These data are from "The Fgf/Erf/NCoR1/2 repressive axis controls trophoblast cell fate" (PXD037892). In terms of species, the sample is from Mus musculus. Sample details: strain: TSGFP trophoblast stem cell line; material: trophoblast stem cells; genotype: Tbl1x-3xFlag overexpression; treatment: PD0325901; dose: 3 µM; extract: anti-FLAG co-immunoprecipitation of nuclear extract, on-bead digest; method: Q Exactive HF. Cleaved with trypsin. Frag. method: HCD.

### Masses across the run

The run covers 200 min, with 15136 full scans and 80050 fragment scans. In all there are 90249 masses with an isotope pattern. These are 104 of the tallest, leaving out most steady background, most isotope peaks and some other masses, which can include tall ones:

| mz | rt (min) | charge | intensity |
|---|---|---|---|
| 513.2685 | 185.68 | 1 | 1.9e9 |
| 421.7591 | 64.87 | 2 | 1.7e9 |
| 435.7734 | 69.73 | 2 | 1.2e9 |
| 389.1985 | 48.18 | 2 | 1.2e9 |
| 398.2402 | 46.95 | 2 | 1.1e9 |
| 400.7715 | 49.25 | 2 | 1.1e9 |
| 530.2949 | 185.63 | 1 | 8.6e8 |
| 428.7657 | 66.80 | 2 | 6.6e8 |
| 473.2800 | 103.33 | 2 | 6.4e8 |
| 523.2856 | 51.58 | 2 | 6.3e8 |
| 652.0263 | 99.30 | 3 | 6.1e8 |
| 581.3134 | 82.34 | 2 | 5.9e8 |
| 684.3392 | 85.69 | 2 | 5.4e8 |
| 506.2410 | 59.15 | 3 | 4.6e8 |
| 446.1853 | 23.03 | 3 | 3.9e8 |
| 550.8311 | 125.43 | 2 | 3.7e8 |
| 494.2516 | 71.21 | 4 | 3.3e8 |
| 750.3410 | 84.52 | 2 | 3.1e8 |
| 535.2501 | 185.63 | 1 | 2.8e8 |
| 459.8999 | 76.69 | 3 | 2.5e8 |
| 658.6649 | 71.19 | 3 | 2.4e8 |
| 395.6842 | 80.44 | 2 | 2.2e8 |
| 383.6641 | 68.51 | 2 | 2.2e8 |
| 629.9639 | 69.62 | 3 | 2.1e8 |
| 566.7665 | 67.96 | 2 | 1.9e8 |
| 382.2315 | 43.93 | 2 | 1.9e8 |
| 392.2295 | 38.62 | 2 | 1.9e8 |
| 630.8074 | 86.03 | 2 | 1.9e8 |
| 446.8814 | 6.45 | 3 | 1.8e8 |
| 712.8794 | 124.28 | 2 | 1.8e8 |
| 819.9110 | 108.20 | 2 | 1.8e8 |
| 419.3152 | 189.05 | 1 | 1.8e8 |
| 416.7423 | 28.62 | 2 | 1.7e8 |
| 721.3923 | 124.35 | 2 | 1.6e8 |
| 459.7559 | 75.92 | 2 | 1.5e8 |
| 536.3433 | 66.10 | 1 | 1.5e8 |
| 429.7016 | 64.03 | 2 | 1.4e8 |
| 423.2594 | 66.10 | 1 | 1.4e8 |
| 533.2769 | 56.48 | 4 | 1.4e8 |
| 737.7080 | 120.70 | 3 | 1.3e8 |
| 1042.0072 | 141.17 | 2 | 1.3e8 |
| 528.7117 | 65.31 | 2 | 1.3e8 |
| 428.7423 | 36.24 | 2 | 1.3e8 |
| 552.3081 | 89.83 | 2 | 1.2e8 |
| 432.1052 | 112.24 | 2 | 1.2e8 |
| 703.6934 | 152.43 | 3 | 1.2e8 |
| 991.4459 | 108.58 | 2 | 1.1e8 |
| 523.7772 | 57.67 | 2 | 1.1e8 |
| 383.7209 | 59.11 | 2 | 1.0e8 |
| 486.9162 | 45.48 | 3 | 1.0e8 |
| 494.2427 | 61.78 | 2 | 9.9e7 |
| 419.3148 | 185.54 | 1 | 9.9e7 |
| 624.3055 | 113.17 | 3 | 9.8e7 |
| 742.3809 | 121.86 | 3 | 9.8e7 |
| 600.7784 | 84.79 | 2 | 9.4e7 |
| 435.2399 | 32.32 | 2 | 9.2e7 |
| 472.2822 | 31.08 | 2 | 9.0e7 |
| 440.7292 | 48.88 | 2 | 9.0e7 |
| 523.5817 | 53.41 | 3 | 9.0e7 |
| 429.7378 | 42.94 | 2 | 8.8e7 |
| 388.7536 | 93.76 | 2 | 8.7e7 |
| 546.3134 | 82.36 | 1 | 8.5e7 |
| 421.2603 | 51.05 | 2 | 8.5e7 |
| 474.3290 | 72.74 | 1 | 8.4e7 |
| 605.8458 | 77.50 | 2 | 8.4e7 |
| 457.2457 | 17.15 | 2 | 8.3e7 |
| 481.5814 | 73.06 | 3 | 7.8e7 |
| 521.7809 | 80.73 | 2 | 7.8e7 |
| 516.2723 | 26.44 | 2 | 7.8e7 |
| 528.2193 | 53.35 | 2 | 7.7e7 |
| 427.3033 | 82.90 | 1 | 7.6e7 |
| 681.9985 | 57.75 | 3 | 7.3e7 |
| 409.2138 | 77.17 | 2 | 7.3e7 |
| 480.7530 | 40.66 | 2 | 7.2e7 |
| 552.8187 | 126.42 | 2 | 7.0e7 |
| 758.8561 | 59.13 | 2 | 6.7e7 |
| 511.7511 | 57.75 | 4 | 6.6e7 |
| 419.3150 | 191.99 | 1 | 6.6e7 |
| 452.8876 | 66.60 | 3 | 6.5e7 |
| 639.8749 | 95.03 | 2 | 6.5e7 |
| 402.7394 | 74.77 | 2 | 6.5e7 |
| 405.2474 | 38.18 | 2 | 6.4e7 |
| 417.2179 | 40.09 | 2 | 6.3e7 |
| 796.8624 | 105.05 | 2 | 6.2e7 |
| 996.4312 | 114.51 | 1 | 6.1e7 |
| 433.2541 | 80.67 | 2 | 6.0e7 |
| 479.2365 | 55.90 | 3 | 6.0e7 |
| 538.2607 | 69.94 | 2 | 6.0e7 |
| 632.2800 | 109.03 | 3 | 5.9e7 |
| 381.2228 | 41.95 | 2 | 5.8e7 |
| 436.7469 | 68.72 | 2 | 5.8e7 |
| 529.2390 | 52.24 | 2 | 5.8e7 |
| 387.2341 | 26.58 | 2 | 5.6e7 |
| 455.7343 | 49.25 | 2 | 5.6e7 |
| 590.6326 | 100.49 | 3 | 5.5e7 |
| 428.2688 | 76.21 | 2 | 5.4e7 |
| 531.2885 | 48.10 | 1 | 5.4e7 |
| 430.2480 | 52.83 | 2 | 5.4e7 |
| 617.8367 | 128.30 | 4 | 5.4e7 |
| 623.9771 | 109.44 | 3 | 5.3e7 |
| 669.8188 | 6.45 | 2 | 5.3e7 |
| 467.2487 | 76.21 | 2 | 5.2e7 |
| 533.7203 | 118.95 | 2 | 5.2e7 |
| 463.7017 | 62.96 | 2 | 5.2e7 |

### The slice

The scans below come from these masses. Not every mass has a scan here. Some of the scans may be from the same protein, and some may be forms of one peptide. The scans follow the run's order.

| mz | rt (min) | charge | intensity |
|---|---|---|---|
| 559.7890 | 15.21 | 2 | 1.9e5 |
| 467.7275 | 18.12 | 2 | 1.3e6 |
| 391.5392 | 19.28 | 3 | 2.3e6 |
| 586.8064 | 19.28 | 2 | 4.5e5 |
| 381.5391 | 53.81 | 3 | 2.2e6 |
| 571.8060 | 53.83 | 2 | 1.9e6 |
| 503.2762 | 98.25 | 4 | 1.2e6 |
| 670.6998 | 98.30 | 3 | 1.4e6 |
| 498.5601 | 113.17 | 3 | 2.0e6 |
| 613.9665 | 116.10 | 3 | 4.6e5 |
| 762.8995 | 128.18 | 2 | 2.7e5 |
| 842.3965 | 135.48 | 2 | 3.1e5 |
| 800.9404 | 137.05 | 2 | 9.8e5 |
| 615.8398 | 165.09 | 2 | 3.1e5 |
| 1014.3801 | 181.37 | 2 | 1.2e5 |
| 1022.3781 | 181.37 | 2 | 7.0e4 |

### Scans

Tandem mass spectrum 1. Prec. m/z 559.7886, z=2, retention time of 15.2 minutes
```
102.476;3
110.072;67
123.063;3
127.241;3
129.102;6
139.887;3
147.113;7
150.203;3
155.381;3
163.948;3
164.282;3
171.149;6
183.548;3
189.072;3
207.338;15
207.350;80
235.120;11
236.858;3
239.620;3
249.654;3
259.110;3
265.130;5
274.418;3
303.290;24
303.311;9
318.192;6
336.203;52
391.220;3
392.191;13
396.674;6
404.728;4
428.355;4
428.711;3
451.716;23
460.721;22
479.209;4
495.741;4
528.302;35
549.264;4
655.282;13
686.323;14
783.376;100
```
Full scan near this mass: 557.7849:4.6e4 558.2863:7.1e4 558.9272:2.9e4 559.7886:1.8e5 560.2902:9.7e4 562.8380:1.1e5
Candidate: VVHPHRPC[+45.9877]K, probability 0.99
From: Unconventional myosin-Ic (Myo1c, Q9WTI7)
Peak annotations:
110.072 → imm(H)
129.102 → y1-H2O
147.113 → y1
171.149 → a2
235.120 → HP internal
318.192 → b3-H2O
336.203 → b3
391.220 → PHR internal
392.191 → y6++
460.721 → y7++
549.264 → y4
686.323 → y5
783.376 → y6

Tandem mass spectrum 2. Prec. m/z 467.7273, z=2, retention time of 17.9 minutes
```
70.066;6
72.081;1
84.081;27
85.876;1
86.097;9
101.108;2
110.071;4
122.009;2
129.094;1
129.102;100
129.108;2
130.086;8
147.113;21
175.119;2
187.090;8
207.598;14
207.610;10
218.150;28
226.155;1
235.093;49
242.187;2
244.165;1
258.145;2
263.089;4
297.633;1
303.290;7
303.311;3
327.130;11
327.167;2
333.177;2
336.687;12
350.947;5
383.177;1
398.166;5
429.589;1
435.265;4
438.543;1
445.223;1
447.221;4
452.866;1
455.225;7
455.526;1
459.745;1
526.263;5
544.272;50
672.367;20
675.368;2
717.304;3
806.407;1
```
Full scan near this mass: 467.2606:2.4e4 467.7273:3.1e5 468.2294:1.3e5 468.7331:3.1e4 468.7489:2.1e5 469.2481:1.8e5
Candidate: C[+45.9877]IKPNDAK, probability 0.99
From: Unconventional myosin-Ic (Myo1c, Q9WTI7)
Peak annotations:
70.066 → imm(P)
84.081 → imm(K-NH3)
86.097 → imm(L/I)
101.108 → imm(K)
122.009 → a1
129.102 → y1-H2O
130.086 → y1-NH3
147.113 → y1
218.150 → y2
226.155 → KP internal
235.093 → a2
242.187 → IK internal
263.089 → b2
327.130 → PND internal
333.177 → y3
336.687 → y6++
398.166 → PNDA internal
447.221 → y4
455.225 → KPND internal
526.263 → y5-H2O
544.272 → y5
672.367 → y6
717.304 → b6

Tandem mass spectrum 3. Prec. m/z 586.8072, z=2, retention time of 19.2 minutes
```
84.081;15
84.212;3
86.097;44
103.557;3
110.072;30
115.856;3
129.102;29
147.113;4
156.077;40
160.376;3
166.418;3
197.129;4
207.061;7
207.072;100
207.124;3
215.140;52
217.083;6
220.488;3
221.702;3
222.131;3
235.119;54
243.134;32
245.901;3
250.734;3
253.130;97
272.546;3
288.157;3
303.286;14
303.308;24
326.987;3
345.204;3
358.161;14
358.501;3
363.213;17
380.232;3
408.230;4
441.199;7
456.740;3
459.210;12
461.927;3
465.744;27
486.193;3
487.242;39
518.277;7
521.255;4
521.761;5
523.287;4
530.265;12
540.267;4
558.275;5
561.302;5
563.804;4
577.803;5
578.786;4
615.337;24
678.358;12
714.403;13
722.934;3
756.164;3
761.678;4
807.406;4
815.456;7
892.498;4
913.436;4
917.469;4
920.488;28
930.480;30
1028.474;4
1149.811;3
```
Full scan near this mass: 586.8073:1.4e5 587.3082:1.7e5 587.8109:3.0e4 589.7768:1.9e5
Candidate: LEDTVKPHPH, probability 0.99
From: Unconventional myosin-Ic (Myo1c, Q9WTI7)
Peak annotations:
84.081 → imm(K-NH3)
86.097 → imm(L/I)
110.072 → imm(H)
156.077 → y1
215.140 → a2
217.083 → DT internal
235.119 → y2-H2O
243.134 → b2
253.130 → y2
358.161 → b3
363.213 → KPH internal
408.230 → y7++
441.199 → b4-H2O
456.740 → y8-H2O++
459.210 → b4
465.744 → y8++
487.242 → y4
521.255 → y9-H2O++
521.761 → y9-H2O++ M+1
530.265 → y9++
540.267 → b5-H2O
558.275 → b5
577.803 → parent-H2O++
615.337 → y5
714.403 → y6
815.456 → y7
920.488 → b8
930.480 → y8

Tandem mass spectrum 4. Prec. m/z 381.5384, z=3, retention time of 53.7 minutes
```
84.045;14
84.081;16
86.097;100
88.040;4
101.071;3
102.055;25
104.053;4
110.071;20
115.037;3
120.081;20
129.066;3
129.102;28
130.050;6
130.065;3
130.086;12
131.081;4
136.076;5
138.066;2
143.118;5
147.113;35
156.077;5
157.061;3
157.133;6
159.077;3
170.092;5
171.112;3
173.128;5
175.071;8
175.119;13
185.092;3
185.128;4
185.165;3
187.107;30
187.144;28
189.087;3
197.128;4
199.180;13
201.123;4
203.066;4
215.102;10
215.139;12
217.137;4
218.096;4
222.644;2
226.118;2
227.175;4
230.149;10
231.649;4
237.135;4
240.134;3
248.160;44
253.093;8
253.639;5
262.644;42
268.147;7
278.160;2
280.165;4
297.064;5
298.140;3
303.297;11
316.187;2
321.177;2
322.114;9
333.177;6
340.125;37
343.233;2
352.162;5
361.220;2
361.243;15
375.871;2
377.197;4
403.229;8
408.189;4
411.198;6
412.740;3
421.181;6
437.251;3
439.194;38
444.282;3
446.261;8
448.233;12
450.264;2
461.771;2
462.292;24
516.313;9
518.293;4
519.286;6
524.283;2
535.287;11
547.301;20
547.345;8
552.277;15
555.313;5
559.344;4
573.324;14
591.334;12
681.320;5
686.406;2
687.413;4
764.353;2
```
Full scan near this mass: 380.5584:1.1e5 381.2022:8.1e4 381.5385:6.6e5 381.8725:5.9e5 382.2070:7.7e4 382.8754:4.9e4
Candidate: SDHVIETLTK, probability 0.99
From: Unconventional myosin-Ic (Myo1c, Q9WTI7)
Peak annotations:
84.045 → imm(E-H2O)
84.081 → imm(K-NH3)
86.097 → imm(L/I)
88.040 → imm(D)
102.055 → imm(E)
110.071 → imm(H)
129.102 → y1-H2O
130.086 → y1-NH3
147.113 → y1
175.071 → a2
187.144 → TL-CO internal
197.128 → TL-H2O internal
203.066 → b2
215.139 → TL internal
222.644 → y4-H2O++
230.149 → y2-H2O
231.649 → y4++
237.135 → HV internal
248.160 → y2
253.093 → DH internal
316.187 → TLT internal
322.114 → b3-H2O
340.125 → b3
343.233 → y3-H2O
352.162 → DHV internal
361.243 → y3
411.198 → a4
421.181 → b4-H2O
439.194 → b4
444.282 → y4-H2O
448.233 → b8++
461.771 → y8-H2O++
462.292 → y4
519.286 → y9-H2O++
524.283 → a5
552.277 → b5
573.324 → y5-H2O
591.334 → y5
681.320 → b6
686.406 → y6-H2O
764.353 → b7-H2O

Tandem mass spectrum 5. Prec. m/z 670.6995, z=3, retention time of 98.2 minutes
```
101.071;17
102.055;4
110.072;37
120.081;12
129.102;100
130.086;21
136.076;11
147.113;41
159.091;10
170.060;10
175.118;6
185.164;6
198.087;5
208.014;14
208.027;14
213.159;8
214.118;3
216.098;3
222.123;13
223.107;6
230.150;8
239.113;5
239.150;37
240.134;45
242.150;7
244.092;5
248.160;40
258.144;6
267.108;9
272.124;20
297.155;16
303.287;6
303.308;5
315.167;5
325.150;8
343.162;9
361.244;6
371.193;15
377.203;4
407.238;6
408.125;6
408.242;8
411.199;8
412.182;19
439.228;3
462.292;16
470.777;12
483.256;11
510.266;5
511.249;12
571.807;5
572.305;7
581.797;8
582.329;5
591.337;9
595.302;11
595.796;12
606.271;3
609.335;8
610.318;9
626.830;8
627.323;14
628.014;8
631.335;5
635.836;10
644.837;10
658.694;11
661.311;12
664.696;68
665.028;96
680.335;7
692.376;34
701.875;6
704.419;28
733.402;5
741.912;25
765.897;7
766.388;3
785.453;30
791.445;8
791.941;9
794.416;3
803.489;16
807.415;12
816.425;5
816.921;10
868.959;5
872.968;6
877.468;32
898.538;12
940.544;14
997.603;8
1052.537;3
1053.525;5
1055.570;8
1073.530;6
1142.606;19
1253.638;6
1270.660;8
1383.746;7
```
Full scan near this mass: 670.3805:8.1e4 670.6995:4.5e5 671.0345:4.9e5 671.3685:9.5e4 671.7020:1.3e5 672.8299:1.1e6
Relative to scan 4, the neutral mass is about 867.48 Da heavier. The peaks in common include that scan's y1, y2, y3, y4 and y5.
Candidate: QKGDVVLQSDHVIETLTK, probability 0.99
From: Unconventional myosin-Ic (Myo1c, Q9WTI7)
Peak annotations:
101.071 → a1
102.055 → imm(E)
110.072 → imm(H)
120.081 → b2-H2O++
129.102 → y1-H2O
130.086 → y1-NH3
147.113 → y1
185.164 → VL-CO internal
198.087 → QS-H2O internal
213.159 → VL internal
216.098 → QS internal
230.150 → y2-H2O
239.150 → b2-H2O
240.134 → b2-NH3
242.150 → LQ internal
248.160 → y2
272.124 → GDV internal
297.155 → b3-NH3
361.244 → y3
371.193 → GDVV internal
411.199 → b4-H2O
412.182 → b4-NH3
462.292 → y4
470.777 → y8++
510.266 → b5-H2O
511.249 → b5-NH3
571.807 → y10++
572.305 → y10++ M+1
591.337 → y5
595.302 → b11-H2O++
595.796 → b11-NH3++
609.335 → b6-H2O
610.318 → b6-NH3
626.830 → y11-H2O++
627.323 → y11-NH3++
628.014 → y17+++
635.836 → y11++
644.837 → b12-H2O++
664.696 → parent-H2O+++
665.028 → parent-NH3+++
692.376 → y12++
701.875 → b13-NH3++
704.419 → y6
733.402 → y13-NH3++
741.912 → y13++
765.897 → b14-H2O++
766.388 → b14-NH3++
791.445 → y14++
791.941 → y14++ M+1
803.489 → y7
816.425 → b15-H2O++
816.921 → b15-NH3++
868.959 → y16-NH3++
872.968 → b16-H2O++
877.468 → y16++
940.544 → y8
1052.537 → b10-H2O
1053.525 → b10-NH3
1055.570 → y9
1142.606 → y10
1253.638 → y11-NH3
1270.660 → y11
1383.746 → y12

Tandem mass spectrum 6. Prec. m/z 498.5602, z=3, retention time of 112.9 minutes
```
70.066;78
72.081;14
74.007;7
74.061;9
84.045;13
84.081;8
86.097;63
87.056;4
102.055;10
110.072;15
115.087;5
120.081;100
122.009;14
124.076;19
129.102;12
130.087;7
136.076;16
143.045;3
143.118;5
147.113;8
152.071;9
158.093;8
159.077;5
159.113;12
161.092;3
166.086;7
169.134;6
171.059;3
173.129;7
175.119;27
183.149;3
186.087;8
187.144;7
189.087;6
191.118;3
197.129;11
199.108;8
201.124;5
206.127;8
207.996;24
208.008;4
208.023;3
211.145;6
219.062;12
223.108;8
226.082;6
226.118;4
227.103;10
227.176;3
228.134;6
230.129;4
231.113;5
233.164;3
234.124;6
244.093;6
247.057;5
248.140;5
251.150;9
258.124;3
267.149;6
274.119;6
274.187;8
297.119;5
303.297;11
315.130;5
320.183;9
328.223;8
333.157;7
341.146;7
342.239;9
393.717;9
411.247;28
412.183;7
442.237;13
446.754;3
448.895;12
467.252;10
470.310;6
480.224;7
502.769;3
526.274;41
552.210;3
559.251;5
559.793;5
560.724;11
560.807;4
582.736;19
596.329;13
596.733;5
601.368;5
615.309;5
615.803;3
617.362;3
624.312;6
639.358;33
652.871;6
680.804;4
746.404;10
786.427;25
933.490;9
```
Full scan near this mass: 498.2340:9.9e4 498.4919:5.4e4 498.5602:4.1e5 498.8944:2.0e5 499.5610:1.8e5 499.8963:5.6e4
Candidate: C[+45.9877]PENAFFLDHVR, probability 0.99
From: Unconventional myosin-Ic (Myo1c, Q9WTI7)
Peak annotations:
70.066 → imm(P)
72.081 → imm(V)
84.045 → imm(E-H2O)
86.097 → imm(L/I)
87.056 → imm(N)
102.055 → imm(E)
110.072 → imm(H)
120.081 → imm(F)
122.009 → a1
158.093 → y1-NH3
175.119 → y1
186.087 → NA internal
199.108 → PE-CO internal
206.127 → y3++
219.062 → a2
226.082 → EN-H2O internal
227.103 → PE internal
244.093 → EN internal
247.057 → b2
274.187 → y2
297.119 → ENA-H2O internal
315.130 → ENA internal
320.183 → y5++
333.157 → NAF internal
341.146 → PEN internal
393.717 → y6++
411.247 → y3
412.183 → PENA internal
448.895 → y11+++
467.252 → y7++
480.224 → NAFF internal
502.769 → y8++
526.274 → y4
559.251 → PENAF internal
559.793 → y9++
615.309 → y10-H2O++
615.803 → y10-NH3++
624.312 → y10++
639.358 → y5
786.427 → y6
933.490 → y7

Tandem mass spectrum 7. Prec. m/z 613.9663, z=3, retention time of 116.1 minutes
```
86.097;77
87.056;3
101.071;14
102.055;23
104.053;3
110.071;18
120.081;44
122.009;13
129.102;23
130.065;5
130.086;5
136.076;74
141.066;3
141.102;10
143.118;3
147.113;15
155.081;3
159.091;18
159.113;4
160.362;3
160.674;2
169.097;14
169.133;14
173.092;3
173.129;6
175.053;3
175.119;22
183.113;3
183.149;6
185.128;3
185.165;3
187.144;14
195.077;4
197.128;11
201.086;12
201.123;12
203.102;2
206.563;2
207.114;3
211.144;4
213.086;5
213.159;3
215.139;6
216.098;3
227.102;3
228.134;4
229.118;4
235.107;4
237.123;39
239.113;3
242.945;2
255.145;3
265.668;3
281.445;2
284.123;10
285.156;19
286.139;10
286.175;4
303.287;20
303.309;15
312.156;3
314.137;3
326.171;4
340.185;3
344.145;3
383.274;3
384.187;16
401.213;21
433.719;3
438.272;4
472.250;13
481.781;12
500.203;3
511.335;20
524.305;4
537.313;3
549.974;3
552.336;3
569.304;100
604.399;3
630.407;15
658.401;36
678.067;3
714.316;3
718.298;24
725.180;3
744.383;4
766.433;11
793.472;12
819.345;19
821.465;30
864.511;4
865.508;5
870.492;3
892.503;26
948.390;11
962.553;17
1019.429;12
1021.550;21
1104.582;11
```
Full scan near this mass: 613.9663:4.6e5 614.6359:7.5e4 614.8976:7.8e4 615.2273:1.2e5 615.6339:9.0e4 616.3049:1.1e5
Candidate: RLLQFYAETC[+45.9877]PAPER, probability 0.99
From: Unconventional myosin-Ic (Myo1c, Q9WTI7)
Peak annotations:
86.097 → imm(L/I)
101.071 → imm(Q)
102.055 → imm(E)
120.081 → imm(F)
136.076 → imm(Y)
141.102 → PA-CO internal
169.097 → PA internal
173.092 → AE-CO internal
175.119 → y1
201.086 → AE internal
207.114 → YA-CO internal
227.102 → PE internal
235.107 → YA internal
285.156 → y5++
383.274 → b3
384.187 → y3-NH3
401.213 → y3
472.250 → y4
511.335 → b4
569.304 → y5
630.407 → a5
658.401 → b5
718.298 → y6
793.472 → a6
819.345 → y7
821.465 → b6
864.511 → a7
892.503 → b7
948.390 → y8
1019.429 → y9
1021.550 → b8
1104.582 → b9-H2O

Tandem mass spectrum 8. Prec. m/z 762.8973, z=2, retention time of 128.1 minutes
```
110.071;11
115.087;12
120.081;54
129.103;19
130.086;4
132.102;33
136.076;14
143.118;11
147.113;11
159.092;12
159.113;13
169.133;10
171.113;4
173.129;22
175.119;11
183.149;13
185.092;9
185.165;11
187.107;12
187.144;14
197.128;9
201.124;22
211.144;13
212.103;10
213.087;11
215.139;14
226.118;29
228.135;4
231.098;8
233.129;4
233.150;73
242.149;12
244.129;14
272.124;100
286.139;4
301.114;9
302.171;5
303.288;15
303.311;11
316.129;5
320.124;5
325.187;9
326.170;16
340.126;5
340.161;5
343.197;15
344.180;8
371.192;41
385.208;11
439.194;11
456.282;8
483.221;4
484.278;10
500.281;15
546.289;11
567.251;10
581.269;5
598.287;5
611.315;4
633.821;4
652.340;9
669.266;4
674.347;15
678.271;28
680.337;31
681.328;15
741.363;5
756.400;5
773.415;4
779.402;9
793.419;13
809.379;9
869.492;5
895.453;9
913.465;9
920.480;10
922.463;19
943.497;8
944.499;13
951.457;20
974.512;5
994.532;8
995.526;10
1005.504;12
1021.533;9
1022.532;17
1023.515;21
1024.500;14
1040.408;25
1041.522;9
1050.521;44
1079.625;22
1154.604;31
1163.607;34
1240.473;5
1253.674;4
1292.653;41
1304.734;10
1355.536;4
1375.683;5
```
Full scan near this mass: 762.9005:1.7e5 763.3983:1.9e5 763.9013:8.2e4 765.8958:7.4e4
Candidate: GDVVLQSDHVIETL, probability 0.99
From: Unconventional myosin-Ic (Myo1c, Q9WTI7)
Peak annotations:
110.071 → imm(H)
132.102 → y1
215.139 → y2-H2O
233.150 → y2
244.129 → a3
272.124 → b3
340.126 → SDH internal
343.197 → a4
344.180 → y3-H2O
371.192 → b4
439.194 → SDHV internal
456.282 → a5
484.278 → b5
895.453 → y8-H2O
913.465 → y8
951.457 → b9
1022.532 → a10
1023.515 → y9-H2O
1024.500 → y9-NH3
1041.522 → y9
1050.521 → b10
1154.604 → y10
1163.607 → b11
1253.674 → y11
1292.653 → b12
1375.683 → b13-H2O

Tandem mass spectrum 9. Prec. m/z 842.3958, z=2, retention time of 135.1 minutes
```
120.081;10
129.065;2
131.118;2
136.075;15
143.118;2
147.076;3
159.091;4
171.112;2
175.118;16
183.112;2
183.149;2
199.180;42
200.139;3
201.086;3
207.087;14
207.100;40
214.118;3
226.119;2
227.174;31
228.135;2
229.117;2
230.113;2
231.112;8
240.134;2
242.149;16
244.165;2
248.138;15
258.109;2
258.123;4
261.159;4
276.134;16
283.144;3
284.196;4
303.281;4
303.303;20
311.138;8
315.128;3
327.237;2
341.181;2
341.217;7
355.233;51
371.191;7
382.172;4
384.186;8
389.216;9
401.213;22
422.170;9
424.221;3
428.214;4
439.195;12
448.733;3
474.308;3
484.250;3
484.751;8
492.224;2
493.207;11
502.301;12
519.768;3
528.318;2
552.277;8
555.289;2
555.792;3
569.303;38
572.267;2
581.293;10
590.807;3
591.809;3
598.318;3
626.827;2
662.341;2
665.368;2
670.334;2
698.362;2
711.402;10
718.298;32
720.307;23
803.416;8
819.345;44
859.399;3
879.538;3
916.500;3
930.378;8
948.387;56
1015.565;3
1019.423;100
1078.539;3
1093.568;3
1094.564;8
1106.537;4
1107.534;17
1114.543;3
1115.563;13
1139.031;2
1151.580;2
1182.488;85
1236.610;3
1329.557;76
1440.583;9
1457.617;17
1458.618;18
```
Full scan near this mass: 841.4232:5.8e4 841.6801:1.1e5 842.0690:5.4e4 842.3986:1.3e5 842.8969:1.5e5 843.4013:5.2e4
Against scan 7, this peptide measures about 156.10 Da lighter. The peaks in common include that scan's y1, y3, y5, y6, y7, y8 and y9. Shifted by that mass: scan 7's b3 to 227.174 (b2 here), b4 to 355.233 (b3 here), b5 to 502.301 (b4 here), b6 to 665.368 (b5 here).
Candidate: LLQFYAETC[+45.9877]PAPER, probability 0.99
From: Unconventional myosin-Ic (Myo1c, Q9WTI7)
Peak annotations:
120.081 → imm(F)
136.075 → imm(Y)
175.118 → y1
199.180 → a2
201.086 → AE internal
227.174 → b2
242.149 → LQ internal
248.138 → QF-CO internal
276.134 → QF internal
283.144 → FY-CO internal
311.138 → FY internal
327.237 → a3
355.233 → b3
382.172 → FYA internal
384.186 → y3-NH3
389.216 → LQF internal
401.213 → y3
439.195 → QFY internal
474.308 → a4
502.301 → b4
552.277 → y5-NH3
569.303 → y5
665.368 → b5
718.298 → y6
720.307 → y12-H2O++
819.345 → y7
930.378 → y8-H2O
948.387 → y8
1019.423 → y9
1182.488 → y10
1329.557 → y11
1440.583 → y12-NH3
1457.617 → y12
1458.618 → y12 M+1

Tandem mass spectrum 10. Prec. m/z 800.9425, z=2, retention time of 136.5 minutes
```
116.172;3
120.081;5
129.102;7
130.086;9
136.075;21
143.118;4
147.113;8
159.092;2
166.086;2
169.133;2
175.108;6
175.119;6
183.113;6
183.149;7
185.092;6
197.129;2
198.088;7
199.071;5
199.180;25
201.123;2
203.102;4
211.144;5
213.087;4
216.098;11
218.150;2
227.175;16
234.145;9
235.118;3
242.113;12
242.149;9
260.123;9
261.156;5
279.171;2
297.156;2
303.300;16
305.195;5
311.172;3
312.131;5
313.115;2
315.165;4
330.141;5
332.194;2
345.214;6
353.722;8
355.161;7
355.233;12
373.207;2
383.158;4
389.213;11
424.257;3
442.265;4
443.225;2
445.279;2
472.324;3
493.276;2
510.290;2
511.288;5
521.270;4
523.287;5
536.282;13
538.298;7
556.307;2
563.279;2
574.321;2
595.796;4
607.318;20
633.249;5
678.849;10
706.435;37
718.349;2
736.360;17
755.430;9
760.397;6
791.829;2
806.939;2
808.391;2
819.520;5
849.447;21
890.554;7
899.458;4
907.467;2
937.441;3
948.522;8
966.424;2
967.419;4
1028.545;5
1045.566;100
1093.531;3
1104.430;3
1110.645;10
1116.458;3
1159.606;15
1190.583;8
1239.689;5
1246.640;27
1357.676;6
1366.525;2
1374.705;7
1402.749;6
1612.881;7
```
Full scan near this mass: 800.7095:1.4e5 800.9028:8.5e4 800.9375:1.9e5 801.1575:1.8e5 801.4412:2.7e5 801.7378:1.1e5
Candidate: LLQSNPVLEAFGNAK, probability 0.90
From: Unconventional myosin-Ic (Myo1c, Q9WTI7) (or a close relative)
Peak annotations:
120.081 → imm(F)
129.102 → y1-H2O
130.086 → y1-NH3
147.113 → y1
169.133 → PV-CO internal
197.129 → PV internal
198.088 → QS-H2O internal
199.180 → a2
201.123 → y2-NH3
216.098 → QS internal
218.150 → y2
227.175 → b2
242.149 → LQ internal
311.172 → NPV internal
312.131 → QSN-H2O internal
315.165 → y3-NH3
330.141 → QSN internal
332.194 → y3
355.233 → b3
389.213 → y4
424.257 → b4-H2O
442.265 → b4
443.225 → LQSN internal
510.290 → PVLEA internal
523.287 → y10++
536.282 → y5
538.298 → b5-H2O
556.307 → b5
607.318 → y6
678.849 → y13-H2O++
718.349 → y7-H2O
736.360 → y7
849.447 → y8
948.522 → y9
1028.545 → y10-NH3
1045.566 → y10
1159.606 → y11
1246.640 → y12
1357.676 → y13-NH3
1374.705 → y13

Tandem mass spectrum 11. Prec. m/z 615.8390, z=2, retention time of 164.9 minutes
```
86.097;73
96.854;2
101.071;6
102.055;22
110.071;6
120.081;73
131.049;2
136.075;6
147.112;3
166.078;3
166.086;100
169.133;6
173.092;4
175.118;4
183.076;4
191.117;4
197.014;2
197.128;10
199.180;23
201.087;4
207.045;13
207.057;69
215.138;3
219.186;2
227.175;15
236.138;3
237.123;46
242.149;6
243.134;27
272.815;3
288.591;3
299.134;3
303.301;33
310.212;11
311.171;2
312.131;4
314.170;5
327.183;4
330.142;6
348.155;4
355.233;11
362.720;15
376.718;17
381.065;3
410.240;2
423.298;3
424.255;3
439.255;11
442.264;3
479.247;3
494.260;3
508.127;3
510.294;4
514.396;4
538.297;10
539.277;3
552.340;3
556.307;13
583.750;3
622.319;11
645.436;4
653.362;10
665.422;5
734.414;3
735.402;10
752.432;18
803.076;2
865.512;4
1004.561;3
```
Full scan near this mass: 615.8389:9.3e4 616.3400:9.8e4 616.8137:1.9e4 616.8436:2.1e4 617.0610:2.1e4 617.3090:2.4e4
Compared with scan 10, this peptide measures about 370.21 Da lighter. Shared peaks include that scan's b2, b3, b4 and b5. Shifted by that mass: scan 10's y8 to 479.247 (y4 here).
Candidate: LLQSNPVLEAF, probability 0.99
From: Unconventional myosin-Ic (Myo1c, Q9WTI7) (or a close relative)
Peak annotations:
86.097 → imm(L/I)
101.071 → imm(Q)
102.055 → imm(E)
120.081 → imm(F)
166.086 → y1
169.133 → PV-CO internal
173.092 → EA-CO internal
183.076 → EA-H2O internal
197.128 → PV internal
199.180 → a2
201.087 → EA internal
215.138 → LE-CO internal
227.175 → b2
237.123 → y2
242.149 → LQ internal
243.134 → LE internal
299.134 → SNP internal
310.212 → PVL internal
311.171 → NPV internal
312.131 → QSN-H2O internal
314.170 → LEA internal
330.142 → QSN internal
348.155 → y3-H2O
355.233 → b3
424.255 → b4-H2O
439.255 → PVLE internal
442.264 → b4
479.247 → y4
510.294 → PVLEA internal
538.297 → b5-H2O
539.277 → b5-NH3
556.307 → b5
653.362 → b6
734.414 → b7-H2O
735.402 → b7-NH3
752.432 → b7
865.512 → b8

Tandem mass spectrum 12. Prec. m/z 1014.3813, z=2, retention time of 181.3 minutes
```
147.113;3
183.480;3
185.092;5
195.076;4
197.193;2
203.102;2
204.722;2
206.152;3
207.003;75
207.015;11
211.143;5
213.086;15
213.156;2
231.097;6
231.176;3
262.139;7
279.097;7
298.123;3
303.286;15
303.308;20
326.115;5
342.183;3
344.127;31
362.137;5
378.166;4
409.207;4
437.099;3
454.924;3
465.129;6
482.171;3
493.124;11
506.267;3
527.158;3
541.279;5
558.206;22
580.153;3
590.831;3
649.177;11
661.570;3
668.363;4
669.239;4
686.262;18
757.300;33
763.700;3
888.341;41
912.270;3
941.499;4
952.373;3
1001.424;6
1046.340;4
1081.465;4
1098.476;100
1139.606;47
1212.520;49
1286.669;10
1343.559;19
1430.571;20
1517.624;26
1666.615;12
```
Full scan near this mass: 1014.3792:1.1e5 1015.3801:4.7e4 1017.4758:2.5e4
Candidate: ETMC[+45.9877]SSMNPIMAQC[+45.9877]FDK, probability 0.99
From: Unconventional myosin-Ic (Myo1c, Q9WTI7)
Peak annotations:
147.113 → y1
203.102 → a2
211.143 → PI internal
213.086 → b2-H2O
231.097 → b2
262.139 → y2
342.183 → PIM internal
344.127 → b3-H2O
362.137 → b3
409.207 → y3
493.124 → b4-H2O
541.279 → PIMAQ internal
558.206 → y4
580.153 → b5-H2O
669.239 → y5-NH3
686.262 → y5
757.300 → y6
888.341 → y7
912.270 → b8-H2O
1001.424 → y8
1098.476 → y9
1212.520 → y10
1343.559 → y11
1517.624 → y13
1666.615 → y14

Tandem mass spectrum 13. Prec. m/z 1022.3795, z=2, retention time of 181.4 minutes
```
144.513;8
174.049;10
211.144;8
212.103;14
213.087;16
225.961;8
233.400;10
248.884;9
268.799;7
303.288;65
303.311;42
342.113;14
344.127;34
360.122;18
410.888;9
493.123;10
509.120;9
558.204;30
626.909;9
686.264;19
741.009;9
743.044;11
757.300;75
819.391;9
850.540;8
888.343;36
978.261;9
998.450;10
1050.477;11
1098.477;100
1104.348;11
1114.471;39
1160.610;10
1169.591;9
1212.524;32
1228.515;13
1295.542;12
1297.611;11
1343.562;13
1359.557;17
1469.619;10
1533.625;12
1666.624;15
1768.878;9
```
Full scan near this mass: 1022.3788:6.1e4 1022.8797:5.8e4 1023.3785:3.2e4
Relative to scan 12, the neutral mass is about 16.00 Da heavier. The peaks in common include that scan's y4, y5, y6, y7, y9 and y10. Moved by the same mass: scan 12's y11 to 1359.557, y13 to 1533.625.
Candidate: ETMC[+45.9877]SSM[+15.9949]NPIMAQC[+45.9877]FDK, probability 0.75; ETM[+15.9949]C[+45.9877]SSMNPIMAQC[+45.9877]FDK, probability 0.25
From: Unconventional myosin-Ic (Myo1c, Q9WTI7)
Peak annotations (top candidate):
211.144 → PI internal
212.103 → NP internal
213.087 → b2-H2O
344.127 → b3-H2O
493.123 → b4-H2O
558.204 → y4
686.264 → y5
757.300 → y6
888.343 → y7
1098.477 → y9
1212.524 → y10
1359.557 → y11
1469.619 → y13-CH4SO
1533.625 → y13

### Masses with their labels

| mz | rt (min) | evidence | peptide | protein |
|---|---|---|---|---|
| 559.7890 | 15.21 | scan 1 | VVHPHRPC[+45.9877]K | Myo1c |
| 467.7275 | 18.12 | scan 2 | C[+45.9877]IKPNDAK | Myo1c |
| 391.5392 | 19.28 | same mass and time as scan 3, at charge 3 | LEDTVKPHPH | Myo1c |
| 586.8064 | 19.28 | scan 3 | LEDTVKPHPH | Myo1c |
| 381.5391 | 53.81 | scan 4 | SDHVIETLTK | Myo1c |
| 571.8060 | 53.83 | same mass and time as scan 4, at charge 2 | SDHVIETLTK | Myo1c |
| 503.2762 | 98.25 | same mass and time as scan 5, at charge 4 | QKGDVVLQSDHVIETLTK | Myo1c |
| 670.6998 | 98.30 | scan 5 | QKGDVVLQSDHVIETLTK | Myo1c |
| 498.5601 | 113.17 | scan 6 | C[+45.9877]PENAFFLDHVR | Myo1c |
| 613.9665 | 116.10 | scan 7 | RLLQFYAETC[+45.9877]PAPER | Myo1c |
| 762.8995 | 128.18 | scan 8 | GDVVLQSDHVIETL | Myo1c |
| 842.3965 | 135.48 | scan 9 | LLQFYAETC[+45.9877]PAPER | Myo1c |
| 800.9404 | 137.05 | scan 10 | LLQSNPVLEAFGNAK | Myo1c (or a close relative) |
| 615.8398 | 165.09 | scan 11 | LLQSNPVLEAF | Myo1c (or a close relative) |
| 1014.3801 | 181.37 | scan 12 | ETMC[+45.9877]SSMNPIMAQC[+45.9877]FDK | Myo1c |
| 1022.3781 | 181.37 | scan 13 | ETMC[+45.9877]SSM[+15.9949]NPIMAQC[+45.9877]FDK (site uncertain) | Myo1c |

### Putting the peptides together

- Scans 1, 2, 3, 4, 5, 6, 7, 8, 9, 10, 11, 12 and 13: 12 peptides of Unconventional myosin-Ic (Myo1c, Q9WTI7). These scans cover residues 16-24, 152-166, 174-188, 513-522, 572-588, 625-632, 802-813 and 988-1005 of its 1063 residues. 2 of the peptides could also come from a close relative.